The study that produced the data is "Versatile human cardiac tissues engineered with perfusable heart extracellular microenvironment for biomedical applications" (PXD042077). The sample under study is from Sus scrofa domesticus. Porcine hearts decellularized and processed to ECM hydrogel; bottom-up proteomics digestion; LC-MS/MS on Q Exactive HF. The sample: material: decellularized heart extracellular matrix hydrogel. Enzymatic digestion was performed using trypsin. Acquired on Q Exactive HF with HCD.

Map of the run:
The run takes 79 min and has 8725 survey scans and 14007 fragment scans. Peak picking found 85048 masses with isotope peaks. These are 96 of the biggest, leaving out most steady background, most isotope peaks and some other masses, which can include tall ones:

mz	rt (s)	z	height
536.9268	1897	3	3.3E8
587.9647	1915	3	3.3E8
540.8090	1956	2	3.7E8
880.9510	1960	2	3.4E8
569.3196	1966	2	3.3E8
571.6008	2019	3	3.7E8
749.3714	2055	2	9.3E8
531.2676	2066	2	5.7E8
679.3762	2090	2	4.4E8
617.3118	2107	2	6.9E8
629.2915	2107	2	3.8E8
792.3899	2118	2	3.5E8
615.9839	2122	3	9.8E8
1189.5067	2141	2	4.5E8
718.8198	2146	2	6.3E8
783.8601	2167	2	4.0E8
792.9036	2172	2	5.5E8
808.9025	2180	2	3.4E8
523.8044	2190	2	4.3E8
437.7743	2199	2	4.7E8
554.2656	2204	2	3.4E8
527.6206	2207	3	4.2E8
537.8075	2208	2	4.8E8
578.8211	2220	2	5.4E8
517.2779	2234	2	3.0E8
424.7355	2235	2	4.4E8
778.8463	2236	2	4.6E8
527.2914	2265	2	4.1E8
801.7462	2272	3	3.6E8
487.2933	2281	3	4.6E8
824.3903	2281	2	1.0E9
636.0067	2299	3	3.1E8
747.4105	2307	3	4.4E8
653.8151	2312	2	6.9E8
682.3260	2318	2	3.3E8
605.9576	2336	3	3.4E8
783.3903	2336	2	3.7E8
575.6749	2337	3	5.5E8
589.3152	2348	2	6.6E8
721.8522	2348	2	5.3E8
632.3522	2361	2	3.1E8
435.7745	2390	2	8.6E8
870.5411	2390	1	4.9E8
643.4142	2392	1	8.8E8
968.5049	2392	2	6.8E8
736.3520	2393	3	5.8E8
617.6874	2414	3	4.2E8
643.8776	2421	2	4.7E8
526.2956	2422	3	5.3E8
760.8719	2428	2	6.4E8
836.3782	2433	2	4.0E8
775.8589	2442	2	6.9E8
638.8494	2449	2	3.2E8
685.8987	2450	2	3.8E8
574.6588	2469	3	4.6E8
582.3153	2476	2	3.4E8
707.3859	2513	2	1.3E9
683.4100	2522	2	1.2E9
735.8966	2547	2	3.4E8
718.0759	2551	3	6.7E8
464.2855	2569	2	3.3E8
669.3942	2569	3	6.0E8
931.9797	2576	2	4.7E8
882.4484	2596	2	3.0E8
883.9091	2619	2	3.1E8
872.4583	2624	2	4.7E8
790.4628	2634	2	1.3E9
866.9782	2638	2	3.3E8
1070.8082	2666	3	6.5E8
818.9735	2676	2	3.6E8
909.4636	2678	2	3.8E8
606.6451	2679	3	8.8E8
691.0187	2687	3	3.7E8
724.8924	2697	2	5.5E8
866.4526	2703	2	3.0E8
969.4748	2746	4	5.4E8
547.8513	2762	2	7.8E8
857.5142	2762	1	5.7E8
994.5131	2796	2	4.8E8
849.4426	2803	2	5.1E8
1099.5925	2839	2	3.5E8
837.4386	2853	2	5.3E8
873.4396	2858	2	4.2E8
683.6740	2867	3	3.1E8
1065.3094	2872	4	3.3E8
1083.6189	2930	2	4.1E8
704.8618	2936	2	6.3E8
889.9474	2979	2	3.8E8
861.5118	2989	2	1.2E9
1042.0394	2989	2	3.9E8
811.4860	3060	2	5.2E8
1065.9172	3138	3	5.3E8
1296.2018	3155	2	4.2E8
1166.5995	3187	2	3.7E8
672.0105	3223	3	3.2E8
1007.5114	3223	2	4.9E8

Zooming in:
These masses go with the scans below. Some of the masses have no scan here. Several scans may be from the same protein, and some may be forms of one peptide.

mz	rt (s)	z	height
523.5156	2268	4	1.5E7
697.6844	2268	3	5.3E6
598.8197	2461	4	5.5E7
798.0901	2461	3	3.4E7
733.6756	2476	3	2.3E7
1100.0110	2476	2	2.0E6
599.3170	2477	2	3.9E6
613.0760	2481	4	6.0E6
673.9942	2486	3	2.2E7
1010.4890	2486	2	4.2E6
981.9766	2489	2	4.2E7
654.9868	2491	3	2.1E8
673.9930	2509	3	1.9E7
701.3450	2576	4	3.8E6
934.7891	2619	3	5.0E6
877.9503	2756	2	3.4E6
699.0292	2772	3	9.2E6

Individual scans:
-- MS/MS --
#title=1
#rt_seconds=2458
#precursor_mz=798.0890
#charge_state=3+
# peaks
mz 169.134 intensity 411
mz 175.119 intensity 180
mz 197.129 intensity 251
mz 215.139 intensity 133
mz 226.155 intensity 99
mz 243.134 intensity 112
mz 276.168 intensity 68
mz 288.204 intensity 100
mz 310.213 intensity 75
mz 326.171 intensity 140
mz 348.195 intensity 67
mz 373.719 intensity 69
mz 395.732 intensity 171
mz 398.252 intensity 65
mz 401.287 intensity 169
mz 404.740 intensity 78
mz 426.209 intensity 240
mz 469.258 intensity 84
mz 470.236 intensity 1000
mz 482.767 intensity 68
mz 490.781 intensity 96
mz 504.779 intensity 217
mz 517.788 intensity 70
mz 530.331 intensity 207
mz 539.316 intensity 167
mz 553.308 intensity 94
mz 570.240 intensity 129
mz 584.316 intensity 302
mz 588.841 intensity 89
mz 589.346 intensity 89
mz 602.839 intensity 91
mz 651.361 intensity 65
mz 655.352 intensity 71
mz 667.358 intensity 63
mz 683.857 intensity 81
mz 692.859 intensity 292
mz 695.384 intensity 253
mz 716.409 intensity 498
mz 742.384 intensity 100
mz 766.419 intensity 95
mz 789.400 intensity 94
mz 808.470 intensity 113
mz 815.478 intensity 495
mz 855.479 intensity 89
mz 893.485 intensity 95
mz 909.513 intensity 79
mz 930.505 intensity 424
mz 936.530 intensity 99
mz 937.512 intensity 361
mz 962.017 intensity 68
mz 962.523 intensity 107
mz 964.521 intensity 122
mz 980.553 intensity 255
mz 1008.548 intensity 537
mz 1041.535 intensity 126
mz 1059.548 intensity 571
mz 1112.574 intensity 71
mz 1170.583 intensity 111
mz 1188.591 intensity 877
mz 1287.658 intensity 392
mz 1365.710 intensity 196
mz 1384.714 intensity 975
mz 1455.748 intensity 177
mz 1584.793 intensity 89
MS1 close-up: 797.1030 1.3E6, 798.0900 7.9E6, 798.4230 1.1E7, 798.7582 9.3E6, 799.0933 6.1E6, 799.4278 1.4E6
Matched peaks:
- y1+ +R, 175.119
- y2+ +L, 288.204
- y3+ +I, 401.287
- y4+ +E, 530.331
- y5+ +W, 716.409
- y6+ +V, 815.478
- y7+ +D, 930.505
- y8+ +E, 1059.548
- y9+ +E, 1188.591
- y10+ +V, 1287.658
- y11+ +P, 1384.714
- y11++, 692.859
- y12+ +A, 1455.748
- y13+ +E, 1584.793
- y16++ +PKL, 962.017
- b4+, 470.236
- b6+ +PK, 695.384
- b6++, 348.195
- b7+ +L, 808.470
- b7++, 404.740
- b8+ +E, 937.512
- b8++, 469.258
- b9+ +A, 1008.548
- b9++, 504.779
- b10++ +P, 553.308
- b11++ +V, 602.839
- b12++ +E, 667.358
- b14++ +ED, 789.400
- y8-H2O+, 1041.535
- y9-H2O+, 1170.583
- y11-H2O++, 683.857
- b7-H2O++, 395.732
- a8+, 909.513
- a9+, 980.553
- internal PV-CO, 169.134
- internal PV, 197.129
- internal LE-CO, 215.139
- internal PK, 226.155
- internal LE, 243.134
- internal PVE, 326.171
- internal PKLEA, 539.316
- internal PVEED, 570.240
- y16++ 13C, 962.523
Possible peptides:
* TPRDPKLEAPVEEDVWEILR (confidence 99%)

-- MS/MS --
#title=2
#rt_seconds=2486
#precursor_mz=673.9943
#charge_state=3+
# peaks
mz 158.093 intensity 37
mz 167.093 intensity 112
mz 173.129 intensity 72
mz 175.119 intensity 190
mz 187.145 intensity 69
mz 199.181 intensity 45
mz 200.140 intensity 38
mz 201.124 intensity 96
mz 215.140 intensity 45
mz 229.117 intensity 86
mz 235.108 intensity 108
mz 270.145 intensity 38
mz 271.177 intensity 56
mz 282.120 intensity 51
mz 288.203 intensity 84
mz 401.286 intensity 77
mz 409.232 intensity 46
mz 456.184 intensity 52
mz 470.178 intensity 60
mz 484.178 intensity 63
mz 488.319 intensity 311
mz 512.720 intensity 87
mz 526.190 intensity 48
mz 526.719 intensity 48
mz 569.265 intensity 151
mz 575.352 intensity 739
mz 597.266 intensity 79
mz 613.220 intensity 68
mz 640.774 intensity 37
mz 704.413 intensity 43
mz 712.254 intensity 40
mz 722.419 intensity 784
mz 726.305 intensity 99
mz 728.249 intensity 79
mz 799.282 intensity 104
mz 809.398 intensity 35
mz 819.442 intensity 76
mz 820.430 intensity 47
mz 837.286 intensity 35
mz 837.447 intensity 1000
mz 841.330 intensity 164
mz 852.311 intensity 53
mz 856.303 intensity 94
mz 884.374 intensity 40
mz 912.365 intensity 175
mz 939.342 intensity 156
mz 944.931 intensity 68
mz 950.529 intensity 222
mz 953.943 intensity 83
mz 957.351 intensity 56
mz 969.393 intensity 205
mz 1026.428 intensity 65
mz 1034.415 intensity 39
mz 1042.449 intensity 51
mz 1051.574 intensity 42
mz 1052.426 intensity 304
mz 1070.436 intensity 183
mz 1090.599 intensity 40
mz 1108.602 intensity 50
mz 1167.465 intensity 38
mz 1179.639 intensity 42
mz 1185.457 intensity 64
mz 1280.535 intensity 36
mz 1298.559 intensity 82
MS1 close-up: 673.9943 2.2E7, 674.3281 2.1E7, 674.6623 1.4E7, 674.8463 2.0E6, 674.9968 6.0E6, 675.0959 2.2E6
Matched peaks:
- y1+ +R, 175.119
- y2+ +L, 288.203
- y3+ +L, 401.286
- y4+ +S, 488.319
- y5+ +S, 575.352
- y6+ +F, 722.419
- y7+ +D, 837.447
- y8+ +L, 950.529
- y9+ +T, 1051.574
- y10+ +G, 1108.602
- y11+ +A, 1179.639
- y14++ +H[Carbamidomethyl]ED, 809.398
- y17++ +SDS, 953.943
- b2+ +IS, 201.124
- b5+ +DSH[Carbamidomethyl], 597.266
- b6+ +E, 726.305
- b7+ +D, 841.330
- b8+ +A, 912.365
- b9+ +G, 969.393
- b10+ +T, 1070.436
- b12+ +LD, 1298.559
- y1-NH3+, 158.093
- y2-NH3+, 271.177
- y6-H2O+, 704.413
- y7-H2O+, 819.442
- y10-H2O+, 1090.599
- y17-H2O++, 944.931
- b10-H2O+, 1052.426
- b10-H2O++, 526.719
- b12-H2O+, 1280.535
- b12-H2O++, 640.774
- a2+, 173.129
- a5+, 569.265
- a8+, 884.374
- a10+, 1042.449
- internal TL-CO, 187.145
- internal TL, 215.140
- internal LD, 229.117
- internal FS, 235.108
- internal SH[Carbamidomethyl], 282.120
- internal SDSH[Carbamidomethyl], 484.178
- internal DSH[Carbamidomethyl]E, 526.190
Possible peptides:
* ISDSH[Carbamidomethyl]EDAGTLDFSSLLR (confidence 85%)

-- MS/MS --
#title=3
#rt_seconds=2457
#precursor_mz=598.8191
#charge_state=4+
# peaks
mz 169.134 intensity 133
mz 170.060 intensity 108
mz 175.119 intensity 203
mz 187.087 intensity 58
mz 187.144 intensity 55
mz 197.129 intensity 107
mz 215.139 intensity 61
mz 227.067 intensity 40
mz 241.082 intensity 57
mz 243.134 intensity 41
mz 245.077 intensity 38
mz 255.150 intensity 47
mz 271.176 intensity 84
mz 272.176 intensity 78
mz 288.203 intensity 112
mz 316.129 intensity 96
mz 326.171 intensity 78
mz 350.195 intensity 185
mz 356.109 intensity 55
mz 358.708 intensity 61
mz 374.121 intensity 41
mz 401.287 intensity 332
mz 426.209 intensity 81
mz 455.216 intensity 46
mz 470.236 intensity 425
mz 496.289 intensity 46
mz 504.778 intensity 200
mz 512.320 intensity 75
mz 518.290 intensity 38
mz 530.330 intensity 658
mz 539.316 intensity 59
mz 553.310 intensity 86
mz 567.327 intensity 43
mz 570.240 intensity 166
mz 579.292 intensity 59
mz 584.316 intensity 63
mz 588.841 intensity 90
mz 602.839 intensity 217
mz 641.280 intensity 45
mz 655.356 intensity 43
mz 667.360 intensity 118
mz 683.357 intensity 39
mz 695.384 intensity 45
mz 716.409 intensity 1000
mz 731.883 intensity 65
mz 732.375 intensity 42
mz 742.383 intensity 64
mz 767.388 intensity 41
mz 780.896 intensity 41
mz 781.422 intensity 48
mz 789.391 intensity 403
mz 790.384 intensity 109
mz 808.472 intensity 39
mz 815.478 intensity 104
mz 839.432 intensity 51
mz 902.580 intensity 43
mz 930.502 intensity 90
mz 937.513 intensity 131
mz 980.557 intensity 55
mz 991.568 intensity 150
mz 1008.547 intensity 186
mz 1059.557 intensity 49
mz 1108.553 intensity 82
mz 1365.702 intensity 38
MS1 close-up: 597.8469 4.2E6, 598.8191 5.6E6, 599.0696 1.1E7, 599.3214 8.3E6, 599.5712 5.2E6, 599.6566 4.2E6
The same neutral mass as scan 1, in a different charge state and at about the same time. Recurring here: scan 1's y1+, y2+, y3+, y4+, y5+, y6+, y7+ and y8+.
Matched peaks:
- y1+ +R, 175.119
- y2+ +L, 288.203
- y3+ +I, 401.287
- y4+ +E, 530.330
- y5+ +W, 716.409
- y5++, 358.708
- y6+ +V, 815.478
- y7+ +D, 930.502
- y8+ +E, 1059.557
- b4+, 470.236
- b6+ +PK, 695.384
- b7+ +L, 808.472
- b8+ +E, 937.513
- b9+ +A, 1008.547
- b9++, 504.778
- b10++ +P, 553.310
- b11++ +V, 602.839
- b12++ +E, 667.360
- b13++ +E, 731.883
- b14++ +D, 789.391
- y2-NH3+, 271.176
- y4-H2O+, 512.320
- y5-NH3++, 350.195
- a9+, 980.557
- internal PV-CO, 169.134
- internal PV, 197.129
- internal LE-CO, 215.139
- internal ED-H2O, 227.067
- internal LE, 243.134
- internal ED, 245.077
- internal WE, 316.129
- internal PVE, 326.171
- internal EED-H2O, 356.109
- internal EED, 374.121
- internal PVEE, 455.216
- internal PKLEA, 539.316
- internal PVEED, 570.240
Possible peptides:
* TPRDPKLEAPVEEDVWEILR (confidence 99%)

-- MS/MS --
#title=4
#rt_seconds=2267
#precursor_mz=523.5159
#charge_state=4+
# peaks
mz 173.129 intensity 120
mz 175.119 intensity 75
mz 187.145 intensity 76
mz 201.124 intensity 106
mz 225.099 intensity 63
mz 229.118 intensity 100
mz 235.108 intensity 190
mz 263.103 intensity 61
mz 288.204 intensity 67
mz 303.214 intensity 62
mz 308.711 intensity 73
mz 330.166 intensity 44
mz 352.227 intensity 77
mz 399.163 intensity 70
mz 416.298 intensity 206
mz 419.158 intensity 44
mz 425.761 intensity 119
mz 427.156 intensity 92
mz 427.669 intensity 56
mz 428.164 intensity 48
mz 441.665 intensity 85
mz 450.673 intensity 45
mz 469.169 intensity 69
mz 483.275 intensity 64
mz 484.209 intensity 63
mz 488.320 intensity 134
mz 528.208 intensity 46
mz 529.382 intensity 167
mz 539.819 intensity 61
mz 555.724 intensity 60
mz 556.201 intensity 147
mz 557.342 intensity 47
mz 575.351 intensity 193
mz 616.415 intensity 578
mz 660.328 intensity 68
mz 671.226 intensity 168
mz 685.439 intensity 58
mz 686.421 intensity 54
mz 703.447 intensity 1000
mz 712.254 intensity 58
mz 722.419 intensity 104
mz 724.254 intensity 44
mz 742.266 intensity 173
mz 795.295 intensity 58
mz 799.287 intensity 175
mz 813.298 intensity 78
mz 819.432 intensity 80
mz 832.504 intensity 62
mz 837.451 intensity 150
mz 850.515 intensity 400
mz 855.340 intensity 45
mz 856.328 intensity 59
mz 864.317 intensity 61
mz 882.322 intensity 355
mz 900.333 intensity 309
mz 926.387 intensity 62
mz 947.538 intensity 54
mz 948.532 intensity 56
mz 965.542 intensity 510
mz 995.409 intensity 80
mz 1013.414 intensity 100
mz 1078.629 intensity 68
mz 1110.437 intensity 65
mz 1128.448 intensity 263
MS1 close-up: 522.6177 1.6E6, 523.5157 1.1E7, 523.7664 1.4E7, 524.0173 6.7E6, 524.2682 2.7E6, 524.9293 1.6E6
Matched peaks:
- y2+ +RK, 303.214
- y3+ +L, 416.298
- y4+ +L, 529.382
- y5+ +S, 616.415
- y5++, 308.711
- y6+ +S, 703.447
- y6++, 352.227
- y7+ +F, 850.515
- y7++, 425.761
- y8+ +D, 965.542
- y8++, 483.275
- y9+ +L, 1078.629
- y9++, 539.819
- b2+ +IS, 201.124
- b10+, 1013.414
- y6-H2O+, 685.439
- y6-NH3+, 686.421
- y7-H2O+, 832.504
- y8-H2O+, 947.538
- b10-H2O+, 995.409
- a2+, 173.129
- internal SH, 225.099
- internal LD, 229.118
- internal FS, 235.108
- internal DF, 263.103
- internal TLD, 330.166
- internal SDSH, 427.156
- internal DSHE, 469.169
Possible peptides:
* ISDSHEDAGTLDFSSLLRK (confidence 99%)

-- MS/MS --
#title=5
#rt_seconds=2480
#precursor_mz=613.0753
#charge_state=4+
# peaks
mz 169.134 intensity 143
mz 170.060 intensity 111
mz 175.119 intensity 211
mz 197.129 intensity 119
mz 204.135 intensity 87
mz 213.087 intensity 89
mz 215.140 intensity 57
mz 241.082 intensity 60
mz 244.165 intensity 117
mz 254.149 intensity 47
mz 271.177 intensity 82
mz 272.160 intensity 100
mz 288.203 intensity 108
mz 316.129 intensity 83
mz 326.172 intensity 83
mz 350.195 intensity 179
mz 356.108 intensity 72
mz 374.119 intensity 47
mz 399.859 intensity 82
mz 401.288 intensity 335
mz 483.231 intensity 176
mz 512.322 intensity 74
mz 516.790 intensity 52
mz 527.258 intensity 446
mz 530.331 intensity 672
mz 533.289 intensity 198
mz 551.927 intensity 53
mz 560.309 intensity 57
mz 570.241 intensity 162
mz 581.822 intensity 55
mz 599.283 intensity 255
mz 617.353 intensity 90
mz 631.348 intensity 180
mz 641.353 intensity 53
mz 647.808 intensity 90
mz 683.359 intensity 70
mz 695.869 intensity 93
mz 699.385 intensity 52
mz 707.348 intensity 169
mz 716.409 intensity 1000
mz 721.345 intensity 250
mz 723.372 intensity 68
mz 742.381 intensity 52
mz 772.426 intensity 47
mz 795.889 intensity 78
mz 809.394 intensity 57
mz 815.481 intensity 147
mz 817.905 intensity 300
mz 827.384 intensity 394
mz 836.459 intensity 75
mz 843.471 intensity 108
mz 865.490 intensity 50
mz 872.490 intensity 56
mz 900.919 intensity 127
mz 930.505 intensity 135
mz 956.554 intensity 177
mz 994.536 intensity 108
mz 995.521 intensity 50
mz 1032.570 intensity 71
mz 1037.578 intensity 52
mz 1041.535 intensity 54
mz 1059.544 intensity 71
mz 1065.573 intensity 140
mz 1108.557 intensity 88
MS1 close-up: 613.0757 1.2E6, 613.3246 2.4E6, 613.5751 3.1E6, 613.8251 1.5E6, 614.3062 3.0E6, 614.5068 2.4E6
Relative to scan 3, the neutral mass is about 57.02 Da heavier. Shared peaks include scan 3's y1+, y2+, y3+, y4+, y5+, y6+, y7+ and y8+. Moved by the same mass, divided by the ion's charge: that scan's b4+ to 527.258, b7+ to 865.490, b8+ to 994.536, b9+ to 1065.573, b9++ to 533.289.
Matched peaks:
- y1+ +R, 175.119
- y2+ +L, 288.203
- y3+ +I, 401.288
- y4+ +E, 530.331
- y5+ +W, 716.409
- y6+ +V, 815.481
- y7+ +D, 930.505
- y8+ +E, 1059.544
- b4+, 527.258
- b7+ +PKL, 865.490
- b8+ +E, 994.536
- b9+ +A, 1065.573
- b9++, 533.289
- b11++ +PV, 631.348
- b12++ +E, 695.869
- b14++ +ED, 817.905
- y2-NH3+, 271.177
- y4-H2O+, 512.322
- y5-NH3+, 699.385
- y5-NH3++, 350.195
- y8-H2O+, 1041.535
- b14-NH3++, 809.394
- a9+, 1037.578
- internal PV-CO, 169.134
- internal PV, 197.129
- internal DP, 213.087
- internal WE, 316.129
- internal PVE, 326.172
- internal EED-H2O, 356.108
- internal EED, 374.119
- internal PVEED, 570.241
Possible peptides:
* [Carbamidomethyl]-TPRDPKLEAPVEEDVWEILR (confidence 65%)

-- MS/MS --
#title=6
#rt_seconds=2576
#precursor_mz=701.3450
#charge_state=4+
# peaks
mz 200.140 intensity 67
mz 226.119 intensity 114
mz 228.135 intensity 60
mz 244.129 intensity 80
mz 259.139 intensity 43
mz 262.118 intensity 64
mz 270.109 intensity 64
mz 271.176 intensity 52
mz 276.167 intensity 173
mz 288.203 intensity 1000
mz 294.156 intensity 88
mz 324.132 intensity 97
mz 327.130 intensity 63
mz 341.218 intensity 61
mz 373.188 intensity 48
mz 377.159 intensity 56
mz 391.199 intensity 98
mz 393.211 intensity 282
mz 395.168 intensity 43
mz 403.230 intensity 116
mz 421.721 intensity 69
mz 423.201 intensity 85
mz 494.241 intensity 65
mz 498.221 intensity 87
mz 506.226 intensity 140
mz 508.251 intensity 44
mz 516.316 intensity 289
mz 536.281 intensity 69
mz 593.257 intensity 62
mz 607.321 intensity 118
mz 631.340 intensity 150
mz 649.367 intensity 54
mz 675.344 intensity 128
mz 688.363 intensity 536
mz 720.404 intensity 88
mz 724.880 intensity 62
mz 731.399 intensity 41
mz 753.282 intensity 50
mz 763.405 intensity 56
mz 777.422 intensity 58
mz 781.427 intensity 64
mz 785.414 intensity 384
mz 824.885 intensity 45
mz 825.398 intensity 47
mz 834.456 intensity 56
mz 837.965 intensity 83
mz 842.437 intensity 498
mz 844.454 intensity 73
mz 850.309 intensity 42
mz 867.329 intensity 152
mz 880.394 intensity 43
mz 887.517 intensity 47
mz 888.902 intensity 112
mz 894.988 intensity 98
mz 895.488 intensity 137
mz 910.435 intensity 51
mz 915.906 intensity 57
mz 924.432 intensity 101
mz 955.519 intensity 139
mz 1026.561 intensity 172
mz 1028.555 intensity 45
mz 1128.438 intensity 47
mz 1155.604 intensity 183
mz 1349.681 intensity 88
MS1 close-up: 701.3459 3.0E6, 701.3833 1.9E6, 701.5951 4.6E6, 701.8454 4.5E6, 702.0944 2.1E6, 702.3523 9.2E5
Matched peaks:
- y2+ +LR, 288.203
- y3+ +D, 403.230
- y4+ +L, 516.316
- y5+ +D, 631.340
- y6+ +G, 688.363
- y7+ +P, 785.414
- y7++, 393.211
- y8+ +G, 842.437
- y8++, 421.721
- y9+ +I, 955.519
- y10+ +A, 1026.561
- y11+ +E, 1155.604
- y12+ +H[Carbamidomethyl], 1349.681
- y12++, 675.344
- y13++ +V, 724.880
- y14++ +I, 781.427
- y15++ +L, 837.965
- y16++ +N, 894.988
- b2+ +DK, 244.129
- b3+ +F, 391.199
- b4+ +D, 506.226
- b5+ +S, 593.257
- b6+ +C[Carbamidomethyl], 753.282
- b7+ +N, 867.329
- b9+ +FN, 1128.438
- b14++, 888.902
- b15++ +A, 924.432
- y2-NH3+, 271.176
- y8-NH3+, 825.398
- b2-H2O+, 226.119
- b3-H2O+, 373.188
- b7-NH3+, 850.309
- b14-NH3++, 880.394
- b15-NH3++, 915.906
- internal NL-CO, 200.140
- internal NL, 228.135
- internal NF, 262.118
- internal PGD, 270.109
- internal VH[Carbamidomethyl], 294.156
- internal H[Carbamidomethyl]E, 324.132
- internal GPGD, 327.130
- internal NLI, 341.218
- internal H[Carbamidomethyl]EA-H2O, 377.159
- internal H[Carbamidomethyl]EA, 395.168
- internal VH[Carbamidomethyl]E, 423.201
- internal PGDLD, 498.221
- internal H[Carbamidomethyl]EAI, 508.251
- internal IVH[Carbamidomethyl]E, 536.281
- y16++ 13C, 895.488
Possible peptides:
* DKFDSC[Carbamidomethyl]NFNLIVH[Carbamidomethyl]EAIGPGDLDLR (confidence 90%)

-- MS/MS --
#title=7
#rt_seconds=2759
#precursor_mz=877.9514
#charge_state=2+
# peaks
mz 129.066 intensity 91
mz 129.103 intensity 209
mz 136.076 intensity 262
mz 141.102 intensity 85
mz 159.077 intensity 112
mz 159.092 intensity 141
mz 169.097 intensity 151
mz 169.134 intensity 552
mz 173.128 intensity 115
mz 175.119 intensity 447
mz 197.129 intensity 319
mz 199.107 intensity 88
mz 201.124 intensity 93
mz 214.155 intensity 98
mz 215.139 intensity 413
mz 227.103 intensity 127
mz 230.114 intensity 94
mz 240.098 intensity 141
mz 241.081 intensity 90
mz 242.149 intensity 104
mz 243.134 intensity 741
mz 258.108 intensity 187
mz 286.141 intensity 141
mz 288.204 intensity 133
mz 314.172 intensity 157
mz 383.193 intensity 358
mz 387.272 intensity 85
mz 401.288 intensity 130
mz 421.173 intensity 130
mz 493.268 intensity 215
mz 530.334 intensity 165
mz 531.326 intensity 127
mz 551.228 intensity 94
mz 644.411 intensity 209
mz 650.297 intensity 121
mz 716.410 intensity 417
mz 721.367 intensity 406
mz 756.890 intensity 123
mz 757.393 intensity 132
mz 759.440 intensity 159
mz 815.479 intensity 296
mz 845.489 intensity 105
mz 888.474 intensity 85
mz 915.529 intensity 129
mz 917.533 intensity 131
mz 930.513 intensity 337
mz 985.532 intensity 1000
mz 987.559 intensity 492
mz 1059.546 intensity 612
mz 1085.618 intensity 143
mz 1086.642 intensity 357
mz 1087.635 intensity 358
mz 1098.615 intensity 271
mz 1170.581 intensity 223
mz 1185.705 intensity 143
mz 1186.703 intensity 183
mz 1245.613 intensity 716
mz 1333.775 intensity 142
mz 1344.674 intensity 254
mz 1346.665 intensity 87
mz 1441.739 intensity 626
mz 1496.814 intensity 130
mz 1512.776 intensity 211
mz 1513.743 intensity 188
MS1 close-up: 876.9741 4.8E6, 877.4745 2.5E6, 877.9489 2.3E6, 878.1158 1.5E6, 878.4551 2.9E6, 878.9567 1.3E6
Against scan 1, the neutral mass is about 637.36 Da lighter. The peaks in common include that scan's y1+, y2+, y3+, y4+, y5+, y6+, y7+ and y8+.
Matched peaks:
- y1+ +R, 175.119
- y2+ +L, 288.204
- y3+ +I, 401.288
- y4+ +E, 530.334
- y5+ +W, 716.410
- y6+ +V, 815.479
- y7+ +D, 930.513
- y8+ +E, 1059.546
- y9+ +E[Carbamidomethyl], 1245.613
- y10+ +V, 1344.674
- y11+ +P, 1441.739
- y11++, 721.367
- y12+ +A, 1512.776
- y12++, 756.890
- b2+ +LE, 243.134
- b3+ +A, 314.172
- a2+, 215.139
- internal AP-CO, 141.102
- internal AP, 169.097
- internal PV-CO, 169.134
- internal PV, 197.129
- internal VE[Carbamidomethyl], 286.141
- internal PVE[Carbamidomethyl], 383.193
- W immonium, 159.092
- y12++ 13C, 757.393
Possible peptides:
* LEAPVE[Carbamidomethyl]EDVWEILR (confidence 90%)

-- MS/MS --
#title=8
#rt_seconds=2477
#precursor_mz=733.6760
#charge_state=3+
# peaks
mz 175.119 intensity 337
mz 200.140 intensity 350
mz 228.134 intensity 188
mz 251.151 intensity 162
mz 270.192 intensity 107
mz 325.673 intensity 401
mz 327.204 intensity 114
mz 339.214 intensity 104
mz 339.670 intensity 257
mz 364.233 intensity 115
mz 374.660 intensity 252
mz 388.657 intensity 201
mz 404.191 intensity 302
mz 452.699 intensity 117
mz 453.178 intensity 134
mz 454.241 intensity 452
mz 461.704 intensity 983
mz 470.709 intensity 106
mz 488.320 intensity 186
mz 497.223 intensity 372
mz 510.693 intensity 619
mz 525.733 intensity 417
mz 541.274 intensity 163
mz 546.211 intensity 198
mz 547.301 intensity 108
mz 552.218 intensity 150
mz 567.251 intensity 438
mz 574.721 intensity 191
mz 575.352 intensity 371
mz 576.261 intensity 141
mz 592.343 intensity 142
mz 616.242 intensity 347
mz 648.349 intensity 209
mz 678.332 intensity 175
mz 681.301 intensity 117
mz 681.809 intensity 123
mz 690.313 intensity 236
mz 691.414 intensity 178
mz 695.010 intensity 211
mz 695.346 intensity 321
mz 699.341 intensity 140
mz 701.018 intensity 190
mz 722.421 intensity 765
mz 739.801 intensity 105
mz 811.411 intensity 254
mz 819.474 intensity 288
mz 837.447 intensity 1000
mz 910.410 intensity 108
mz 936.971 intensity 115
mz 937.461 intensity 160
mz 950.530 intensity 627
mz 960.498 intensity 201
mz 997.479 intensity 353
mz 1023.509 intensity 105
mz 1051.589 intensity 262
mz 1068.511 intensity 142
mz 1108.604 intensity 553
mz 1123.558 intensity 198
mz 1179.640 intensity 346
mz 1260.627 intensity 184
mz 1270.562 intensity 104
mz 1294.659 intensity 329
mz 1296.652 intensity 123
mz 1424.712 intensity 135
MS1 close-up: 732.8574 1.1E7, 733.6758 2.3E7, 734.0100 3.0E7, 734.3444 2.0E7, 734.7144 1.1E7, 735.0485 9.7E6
Against scan 2, the neutral mass is about 179.05 Da heavier. Shared peaks include scan 2's y1+, y4+, y5+, y6+, y7+, y8+, y10+ and y11+.
Matched peaks:
- y1+ +R, 175.119
- y4+ +SLL, 488.320
- y5+ +S, 575.352
- y6+ +F, 722.421
- y7+ +D, 837.447
- y8+ +L, 950.530
- y10+ +GT, 1108.604
- y11+ +A, 1179.640
- y12+ +D, 1294.659
- b2+ +RI, 270.192
- b4+ +S[Phospho]D, 552.218
- b6++ +SH, 388.657
- b7++ +E, 453.178
- b8++ +D, 510.693
- b9++ +A, 546.211
- b10++ +G, 574.721
- b3-H3PO4+, 339.214
- b4-H3PO4+, 454.241
- b5-H3PO4+, 541.274
- b6-H3PO4+, 678.332
- b6-H3PO4++, 339.670
- b7-H3PO4++, 404.191
- b8-H3PO4++, 461.704
- b9-H3PO4++, 497.223
- b10-H3PO4++, 525.733
- b11-H3PO4++, 576.261
- b11-H2O++, 616.242
- b13-H3PO4++, 690.313
- parent-H3PO4+++, 701.018
Possible peptides:
* RIS[Phospho]DSHEDAGTLDFSSLLR (confidence 95%)

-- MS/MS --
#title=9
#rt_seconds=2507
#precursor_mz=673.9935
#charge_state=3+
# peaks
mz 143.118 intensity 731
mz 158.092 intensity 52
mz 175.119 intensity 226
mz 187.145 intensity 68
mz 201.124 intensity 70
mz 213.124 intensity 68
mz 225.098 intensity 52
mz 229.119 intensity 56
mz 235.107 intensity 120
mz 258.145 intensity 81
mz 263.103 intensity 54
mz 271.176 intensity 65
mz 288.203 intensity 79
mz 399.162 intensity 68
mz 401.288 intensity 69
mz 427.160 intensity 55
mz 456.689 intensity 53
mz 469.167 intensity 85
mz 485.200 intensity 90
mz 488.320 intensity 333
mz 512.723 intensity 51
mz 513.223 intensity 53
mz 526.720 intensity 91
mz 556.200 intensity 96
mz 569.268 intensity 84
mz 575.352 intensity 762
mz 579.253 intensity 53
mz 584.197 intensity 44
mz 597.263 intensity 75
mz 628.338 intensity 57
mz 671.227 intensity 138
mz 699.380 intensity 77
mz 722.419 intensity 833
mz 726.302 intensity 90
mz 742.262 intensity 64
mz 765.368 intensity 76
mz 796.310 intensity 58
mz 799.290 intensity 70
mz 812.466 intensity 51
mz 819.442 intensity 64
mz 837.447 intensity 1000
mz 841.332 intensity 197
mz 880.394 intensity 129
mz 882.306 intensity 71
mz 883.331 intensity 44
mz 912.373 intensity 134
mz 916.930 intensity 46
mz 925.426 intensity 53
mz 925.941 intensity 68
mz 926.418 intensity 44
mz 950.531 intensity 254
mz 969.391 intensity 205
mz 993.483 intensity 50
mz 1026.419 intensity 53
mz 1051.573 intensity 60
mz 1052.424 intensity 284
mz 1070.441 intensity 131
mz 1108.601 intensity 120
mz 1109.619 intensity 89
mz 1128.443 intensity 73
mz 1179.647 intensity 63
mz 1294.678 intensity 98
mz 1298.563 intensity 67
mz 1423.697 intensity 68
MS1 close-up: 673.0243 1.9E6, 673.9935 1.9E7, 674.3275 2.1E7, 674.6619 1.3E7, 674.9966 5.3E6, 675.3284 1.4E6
The same precursor as scan 2 and at about the same time. A modification may sit on another residue here, which would move the fragments between the two sites. The peaks in common include scan 2's y4+, y5+, y6+, y7+, y8+, y9+, y10+ and y11+.
Matched peaks:
- y1+ +R, 175.119
- y2+ +L, 288.203
- y3+ +L, 401.288
- y4+ +S, 488.320
- y5+ +S, 575.352
- y6+ +F, 722.419
- y7+ +D, 837.447
- y8+ +L, 950.531
- y9+ +T, 1051.573
- y10+ +G, 1108.601
- y11+ +A, 1179.647
- y13+ +ED, 1423.697
- y17++, 925.426
- b2+ +[Carbamidomethyl]-IS, 258.145
- b5+ +DSH, 597.263
- b6+ +E, 726.302
- b7+ +D, 841.332
- b8+ +A, 912.373
- b8++, 456.689
- b9+ +G, 969.391
- b9++, 485.200
- b10+ +T, 1070.441
- b12+ +LD, 1298.563
- y1-NH3+, 158.092
- y2-NH3+, 271.176
- y7-H2O+, 819.442
- b5-H2O+, 579.253
- b10-H2O+, 1052.424
- b10-H2O++, 526.720
- a1+, 143.118
- a5+, 569.268
- internal SL, 201.124
- internal SH, 225.098
- internal LD, 229.119
- internal FS, 235.107
- internal DF, 263.103
- internal SDSH, 427.160
- internal DSHE, 469.167
Possible peptides:
* [Carbamidomethyl]-ISDSHEDAGTLDFSSLLR (confidence 75%)
* ISDSH[Carbamidomethyl]EDAGTLDFSSLLR (confidence 10%)
The peaks do not settle the modification site.

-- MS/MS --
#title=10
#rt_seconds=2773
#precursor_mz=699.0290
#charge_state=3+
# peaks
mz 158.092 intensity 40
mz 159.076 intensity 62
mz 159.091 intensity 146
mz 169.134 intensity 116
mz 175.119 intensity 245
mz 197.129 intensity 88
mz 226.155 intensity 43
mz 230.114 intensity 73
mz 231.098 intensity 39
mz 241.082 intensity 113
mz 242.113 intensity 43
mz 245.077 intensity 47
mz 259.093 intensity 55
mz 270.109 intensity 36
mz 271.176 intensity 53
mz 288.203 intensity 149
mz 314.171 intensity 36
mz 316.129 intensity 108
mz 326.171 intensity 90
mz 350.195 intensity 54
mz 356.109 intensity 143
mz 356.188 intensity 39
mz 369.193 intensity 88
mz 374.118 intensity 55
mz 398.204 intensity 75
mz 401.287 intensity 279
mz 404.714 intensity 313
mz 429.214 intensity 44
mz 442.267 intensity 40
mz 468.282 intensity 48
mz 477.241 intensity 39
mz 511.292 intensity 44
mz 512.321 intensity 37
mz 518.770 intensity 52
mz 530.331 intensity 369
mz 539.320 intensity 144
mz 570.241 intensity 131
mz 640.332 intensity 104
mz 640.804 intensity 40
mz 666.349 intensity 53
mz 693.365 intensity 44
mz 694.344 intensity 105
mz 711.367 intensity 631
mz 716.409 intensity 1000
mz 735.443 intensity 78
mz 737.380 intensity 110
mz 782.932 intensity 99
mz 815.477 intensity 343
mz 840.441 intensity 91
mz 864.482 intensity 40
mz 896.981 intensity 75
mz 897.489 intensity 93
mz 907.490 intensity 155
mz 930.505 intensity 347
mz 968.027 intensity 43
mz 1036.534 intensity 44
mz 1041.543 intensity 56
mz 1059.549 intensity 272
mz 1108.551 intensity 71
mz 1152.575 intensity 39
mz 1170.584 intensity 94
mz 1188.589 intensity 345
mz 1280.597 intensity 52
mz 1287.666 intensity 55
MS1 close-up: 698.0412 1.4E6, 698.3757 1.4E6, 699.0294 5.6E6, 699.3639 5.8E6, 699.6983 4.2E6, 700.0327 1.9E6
Compared with scan 1, this peptide measures about 297.18 Da lighter. Recurring here: that scan's y3+, y4+, y5+, y6+, y7+, y8+, y9+ and y10+. Moved by the same mass, divided by the ion's charge: that scan's b6+ to 398.204 (b3+ here), b7+ to 511.292 (b4+ here), b8+ to 640.332 (b5+ here), b9+ to 711.367 (b6+ here), b9++ to 356.188 (b6++ here).
Matched peaks:
- y1+ +R, 175.119
- y2+ +L, 288.203
- y3+ +I, 401.287
- y4+ +E, 530.331
- y5+ +W, 716.409
- y6+ +V, 815.477
- y7+ +D, 930.505
- y8+ +E, 1059.549
- y9+ +E, 1188.589
- y10+ +V, 1287.666
- b2+ +[Carbamidomethyl]-DP, 270.109
- b3+ +K, 398.204
- b4+ +L, 511.292
- b5+ +E, 640.332
- b6+ +A, 711.367
- b6++, 356.188
- b7++ +P, 404.714
- b8+ +V, 907.490
- b9+ +E, 1036.534
- b9++, 518.770
- b11+ +ED, 1280.597
- b11++, 640.804
- y1-NH3+, 158.092
- y2-NH3+, 271.176
- y4-H2O+, 512.321
- y5-NH3++, 350.195
- y8-H2O+, 1041.543
- y9-H2O+, 1170.584
- y14-H2O++, 840.441
- b6-NH3+, 694.344
- a2+, 242.113
- internal PV-CO, 169.134
- internal PV, 197.129
- internal PK, 226.155
- internal EE-CO, 231.098
- internal EE-H2O, 241.082
- internal ED, 245.077
- internal EE, 259.093
- internal LEA, 314.171
- internal WE, 316.129
- internal PVE, 326.171
- internal EED-H2O, 356.109
- internal EED, 374.118
- internal WEI, 429.214
- internal KLEA, 442.267
- internal PKLE, 468.282
- internal PKLEA, 539.320
- internal PVEED, 570.241
- W immonium, 159.091
Possible peptides:
* [Carbamidomethyl]-DPKLEAPVEEDVWEILR (confidence 75%)

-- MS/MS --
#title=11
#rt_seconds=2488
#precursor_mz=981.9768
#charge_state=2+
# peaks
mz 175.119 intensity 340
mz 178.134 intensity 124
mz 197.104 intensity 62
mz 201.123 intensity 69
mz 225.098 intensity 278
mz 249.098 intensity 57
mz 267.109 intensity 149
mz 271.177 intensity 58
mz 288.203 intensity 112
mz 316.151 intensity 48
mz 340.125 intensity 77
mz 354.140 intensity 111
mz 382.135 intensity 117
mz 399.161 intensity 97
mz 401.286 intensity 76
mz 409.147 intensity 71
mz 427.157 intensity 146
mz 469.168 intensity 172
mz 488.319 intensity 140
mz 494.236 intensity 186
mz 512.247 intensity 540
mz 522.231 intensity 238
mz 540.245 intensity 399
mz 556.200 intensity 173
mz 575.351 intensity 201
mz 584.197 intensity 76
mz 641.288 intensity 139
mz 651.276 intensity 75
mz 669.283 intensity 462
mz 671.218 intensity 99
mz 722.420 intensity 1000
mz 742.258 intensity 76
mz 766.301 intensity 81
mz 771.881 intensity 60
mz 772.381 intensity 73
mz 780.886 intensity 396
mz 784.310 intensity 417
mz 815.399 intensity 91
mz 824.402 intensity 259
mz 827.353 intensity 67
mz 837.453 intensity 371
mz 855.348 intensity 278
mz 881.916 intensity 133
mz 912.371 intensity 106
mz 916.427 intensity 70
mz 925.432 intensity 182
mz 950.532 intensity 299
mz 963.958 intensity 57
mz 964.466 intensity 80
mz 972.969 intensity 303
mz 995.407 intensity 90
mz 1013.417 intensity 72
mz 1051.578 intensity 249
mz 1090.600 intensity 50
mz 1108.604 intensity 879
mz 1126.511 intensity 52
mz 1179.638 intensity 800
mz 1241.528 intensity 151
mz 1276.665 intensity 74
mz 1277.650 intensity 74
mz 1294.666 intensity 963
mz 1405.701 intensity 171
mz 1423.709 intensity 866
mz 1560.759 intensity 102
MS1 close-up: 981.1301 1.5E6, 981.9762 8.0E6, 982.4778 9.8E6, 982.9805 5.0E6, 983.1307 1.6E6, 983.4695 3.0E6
Against scan 2, this peptide measures about 57.02 Da lighter. Shared peaks include scan 2's y4+, y5+, y6+, y7+, y8+, y9+, y10+ and y11+. Shifted by that mass: scan 2's b5+ to 540.245, b6+ to 669.283, b7+ to 784.310, b8+ to 855.348, b9+ to 912.371.
Matched peaks:
- y1+ +R, 175.119
- y2+ +L, 288.203
- y3+ +L, 401.286
- y4+ +S, 488.319
- y5+ +S, 575.351
- y6+ +F, 722.420
- y7+ +D, 837.453
- y8+ +L, 950.532
- y9+ +T, 1051.578
- y10+ +G, 1108.604
- y11+ +A, 1179.638
- y12+ +D, 1294.666
- y13+ +E, 1423.709
- y14+ +H, 1560.759
- y14++, 780.886
- y15++ +S, 824.402
- y16++ +D, 881.916
- y17++ +S, 925.432
- b2+ +IS, 201.123
- b3+ +D, 316.151
- b5+ +SH, 540.245
- b6+ +E, 669.283
- b7+ +D, 784.310
- b8+ +A, 855.348
- b9+ +G, 912.371
- b10+ +T, 1013.417
- b11+ +L, 1126.511
- b12+ +D, 1241.528
- y2-NH3+, 271.177
- y12-H2O+, 1276.665
- y13-H2O+, 1405.701
- y14-H2O++, 771.881
- y15-H2O++, 815.399
- y17-H2O++, 916.427
- b5-H2O+, 522.231
- b6-H2O+, 651.276
- b7-H2O+, 766.301
- b10-H2O+, 995.407
- a5+, 512.247
- a6+, 641.288
- a8+, 827.353
- parent-H2O++, 972.969
- internal SH-CO, 197.104
- internal SH, 225.098
- internal HE-H2O, 249.098
- internal HE, 267.109
- internal DSH, 340.125
- internal SHE, 354.140
- internal HED, 382.135
- internal SDSH, 427.157
- internal DSHE, 469.168
- y14-H2O++ 13C, 772.381
Possible peptides:
* ISDSHEDAGTLDFSSLLR (confidence 99%)

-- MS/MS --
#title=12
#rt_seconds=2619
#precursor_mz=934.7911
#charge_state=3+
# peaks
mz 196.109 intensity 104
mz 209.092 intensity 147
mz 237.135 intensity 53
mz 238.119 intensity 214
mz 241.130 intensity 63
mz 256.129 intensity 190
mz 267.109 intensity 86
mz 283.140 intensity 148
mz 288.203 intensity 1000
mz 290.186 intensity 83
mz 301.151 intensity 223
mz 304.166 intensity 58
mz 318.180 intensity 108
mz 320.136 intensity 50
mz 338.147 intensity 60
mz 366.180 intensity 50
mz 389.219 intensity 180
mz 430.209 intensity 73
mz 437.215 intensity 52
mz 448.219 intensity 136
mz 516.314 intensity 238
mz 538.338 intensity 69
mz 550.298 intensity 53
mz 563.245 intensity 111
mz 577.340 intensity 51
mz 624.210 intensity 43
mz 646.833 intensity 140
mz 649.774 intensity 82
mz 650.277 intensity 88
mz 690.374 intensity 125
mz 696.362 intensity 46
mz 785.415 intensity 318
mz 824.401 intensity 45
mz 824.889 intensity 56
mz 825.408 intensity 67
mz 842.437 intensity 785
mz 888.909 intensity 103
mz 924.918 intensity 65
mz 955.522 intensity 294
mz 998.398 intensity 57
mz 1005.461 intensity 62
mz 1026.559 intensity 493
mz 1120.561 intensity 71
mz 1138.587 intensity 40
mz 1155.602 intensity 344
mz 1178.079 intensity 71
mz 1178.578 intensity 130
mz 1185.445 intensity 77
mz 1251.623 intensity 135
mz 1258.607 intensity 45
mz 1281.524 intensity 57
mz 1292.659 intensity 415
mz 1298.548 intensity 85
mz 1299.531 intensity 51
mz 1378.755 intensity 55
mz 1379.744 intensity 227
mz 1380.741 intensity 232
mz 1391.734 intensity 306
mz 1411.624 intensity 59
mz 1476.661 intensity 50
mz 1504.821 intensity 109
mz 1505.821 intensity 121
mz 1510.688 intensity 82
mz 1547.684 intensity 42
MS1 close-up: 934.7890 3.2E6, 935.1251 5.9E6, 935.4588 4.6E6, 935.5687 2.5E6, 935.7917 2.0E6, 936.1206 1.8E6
Same neutral mass as scan 6, in a different charge state. A modification may sit on another residue here, which would move the fragments between the two sites. The peaks in common include that scan's b14++, y2+, y4+, y7+, y8+, y9+, y10+ and y11+.
Matched peaks:
- y2+ +LR, 288.203
- y4+ +LD, 516.314
- y7+ +PGD, 785.415
- y8+ +G, 842.437
- y9+ +I, 955.522
- y10+ +A, 1026.559
- y11+ +E, 1155.602
- y12+ +H, 1292.659
- y12++, 646.833
- y13+ +V, 1391.734
- y13++, 696.362
- y14+ +I, 1504.821
- y20++, 1120.561
- y21++ +D, 1178.079
- b2+ +[Carbamidomethyl]-DK, 301.151
- b3+ +F, 448.219
- b4+ +D, 563.245
- b5+ +S, 650.277
- b10+, 1298.548
- b10++, 649.774
- b11+ +I, 1411.624
- b12+ +V, 1510.688
- b14++ +HE, 888.909
- y8-NH3+, 825.408
- b2-H2O+, 283.140
- b3-H2O+, 430.209
- b10-NH3+, 1281.524
- internal VH, 237.135
- internal HE, 267.109
- internal HEA-H2O, 320.136
- internal HEA, 338.147
- internal VHE, 366.180
- internal VHEA, 437.215
- y21++ 13C, 1178.578
- y14+ 13C, 1505.821
Possible peptides:
* [Carbamidomethyl]-DKFDSC[Carbamidomethyl]NFNLIVHEAIGPGDLDLR (confidence 50%)
* DK[Carbamidomethyl]FDSC[Carbamidomethyl]NFNLIVHEAIGPGDLDLR (confidence 15%)
* D[Carbamidomethyl]KFDSC[Carbamidomethyl]NFNLIVHEAIGPGDLDLR (confidence 5%)
The peaks do not settle the modification site.

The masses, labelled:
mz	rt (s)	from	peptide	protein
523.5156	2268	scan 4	ISDSHEDAGTLDFSSLLRK	Myosin-binding protein C, cardiac-type (A0A8D0VYE9)
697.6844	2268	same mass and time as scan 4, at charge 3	ISDSHEDAGTLDFSSLLRK	Myosin-binding protein C, cardiac-type (A0A8D0VYE9)
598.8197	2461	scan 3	TPRDPKLEAPVEEDVWEILR	Myosin-binding protein C, cardiac-type (A0A8D0VYE9)
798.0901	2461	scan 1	TPRDPKLEAPVEEDVWEILR	Myosin-binding protein C, cardiac-type (A0A8D0VYE9)
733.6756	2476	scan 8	RIS[Phospho]DSHEDAGTLDFSSLLR	Myosin-binding protein C, cardiac-type (A0A8D0VYE9)
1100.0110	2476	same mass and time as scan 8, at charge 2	RIS[Phospho]DSHEDAGTLDFSSLLR	Myosin-binding protein C, cardiac-type (A0A8D0VYE9)
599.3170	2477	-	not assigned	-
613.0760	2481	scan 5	[Carbamidomethyl]-TPRDPKLEAPVEEDVWEILR (uncertain)	Myosin-binding protein C, cardiac-type (A0A8D0VYE9), if the peptide is right
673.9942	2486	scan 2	ISDSH[Carbamidomethyl]EDAGTLDFSSLLR	Myosin-binding protein C, cardiac-type (A0A8D0VYE9)
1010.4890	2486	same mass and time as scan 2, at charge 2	ISDSH[Carbamidomethyl]EDAGTLDFSSLLR	Myosin-binding protein C, cardiac-type (A0A8D0VYE9)
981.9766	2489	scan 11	ISDSHEDAGTLDFSSLLR	Myosin-binding protein C, cardiac-type (A0A8D0VYE9)
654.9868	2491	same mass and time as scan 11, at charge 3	ISDSHEDAGTLDFSSLLR	Myosin-binding protein C, cardiac-type (A0A8D0VYE9)
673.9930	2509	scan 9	[Carbamidomethyl]-ISDSHEDAGTLDFSSLLR (site uncertain)	Myosin-binding protein C, cardiac-type (A0A8D0VYE9)
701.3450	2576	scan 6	DKFDSC[Carbamidomethyl]NFNLIVH[Carbamidomethyl]EAIGPGDLDLR	Myosin-binding protein C, cardiac-type (A0A8D0VYE9)
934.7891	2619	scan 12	[Carbamidomethyl]-DKFDSC[Carbamidomethyl]NFNLIVHEAIGPGDLDLR (uncertain)	Myosin-binding protein C, cardiac-type (A0A8D0VYE9), if the peptide is right
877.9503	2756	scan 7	LEAPVE[Carbamidomethyl]EDVWEILR	Myosin-binding protein C, cardiac-type (A0A8D0VYE9)
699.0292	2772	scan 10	[Carbamidomethyl]-DPKLEAPVEEDVWEILR (uncertain)	Myosin-binding protein C, cardiac-type (A0A8D0VYE9), if the peptide is right

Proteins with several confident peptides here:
- Scans 1, 2, 3, 4, 6, 7, 8, 9 and 11: 6 peptides of Myosin-binding protein C, cardiac-type (A0A8D0VYE9). These scans cover residues 317-340, 354-373 and 378-397 of its 1457 residues. Scans 5, 10 and 12 may belong here too.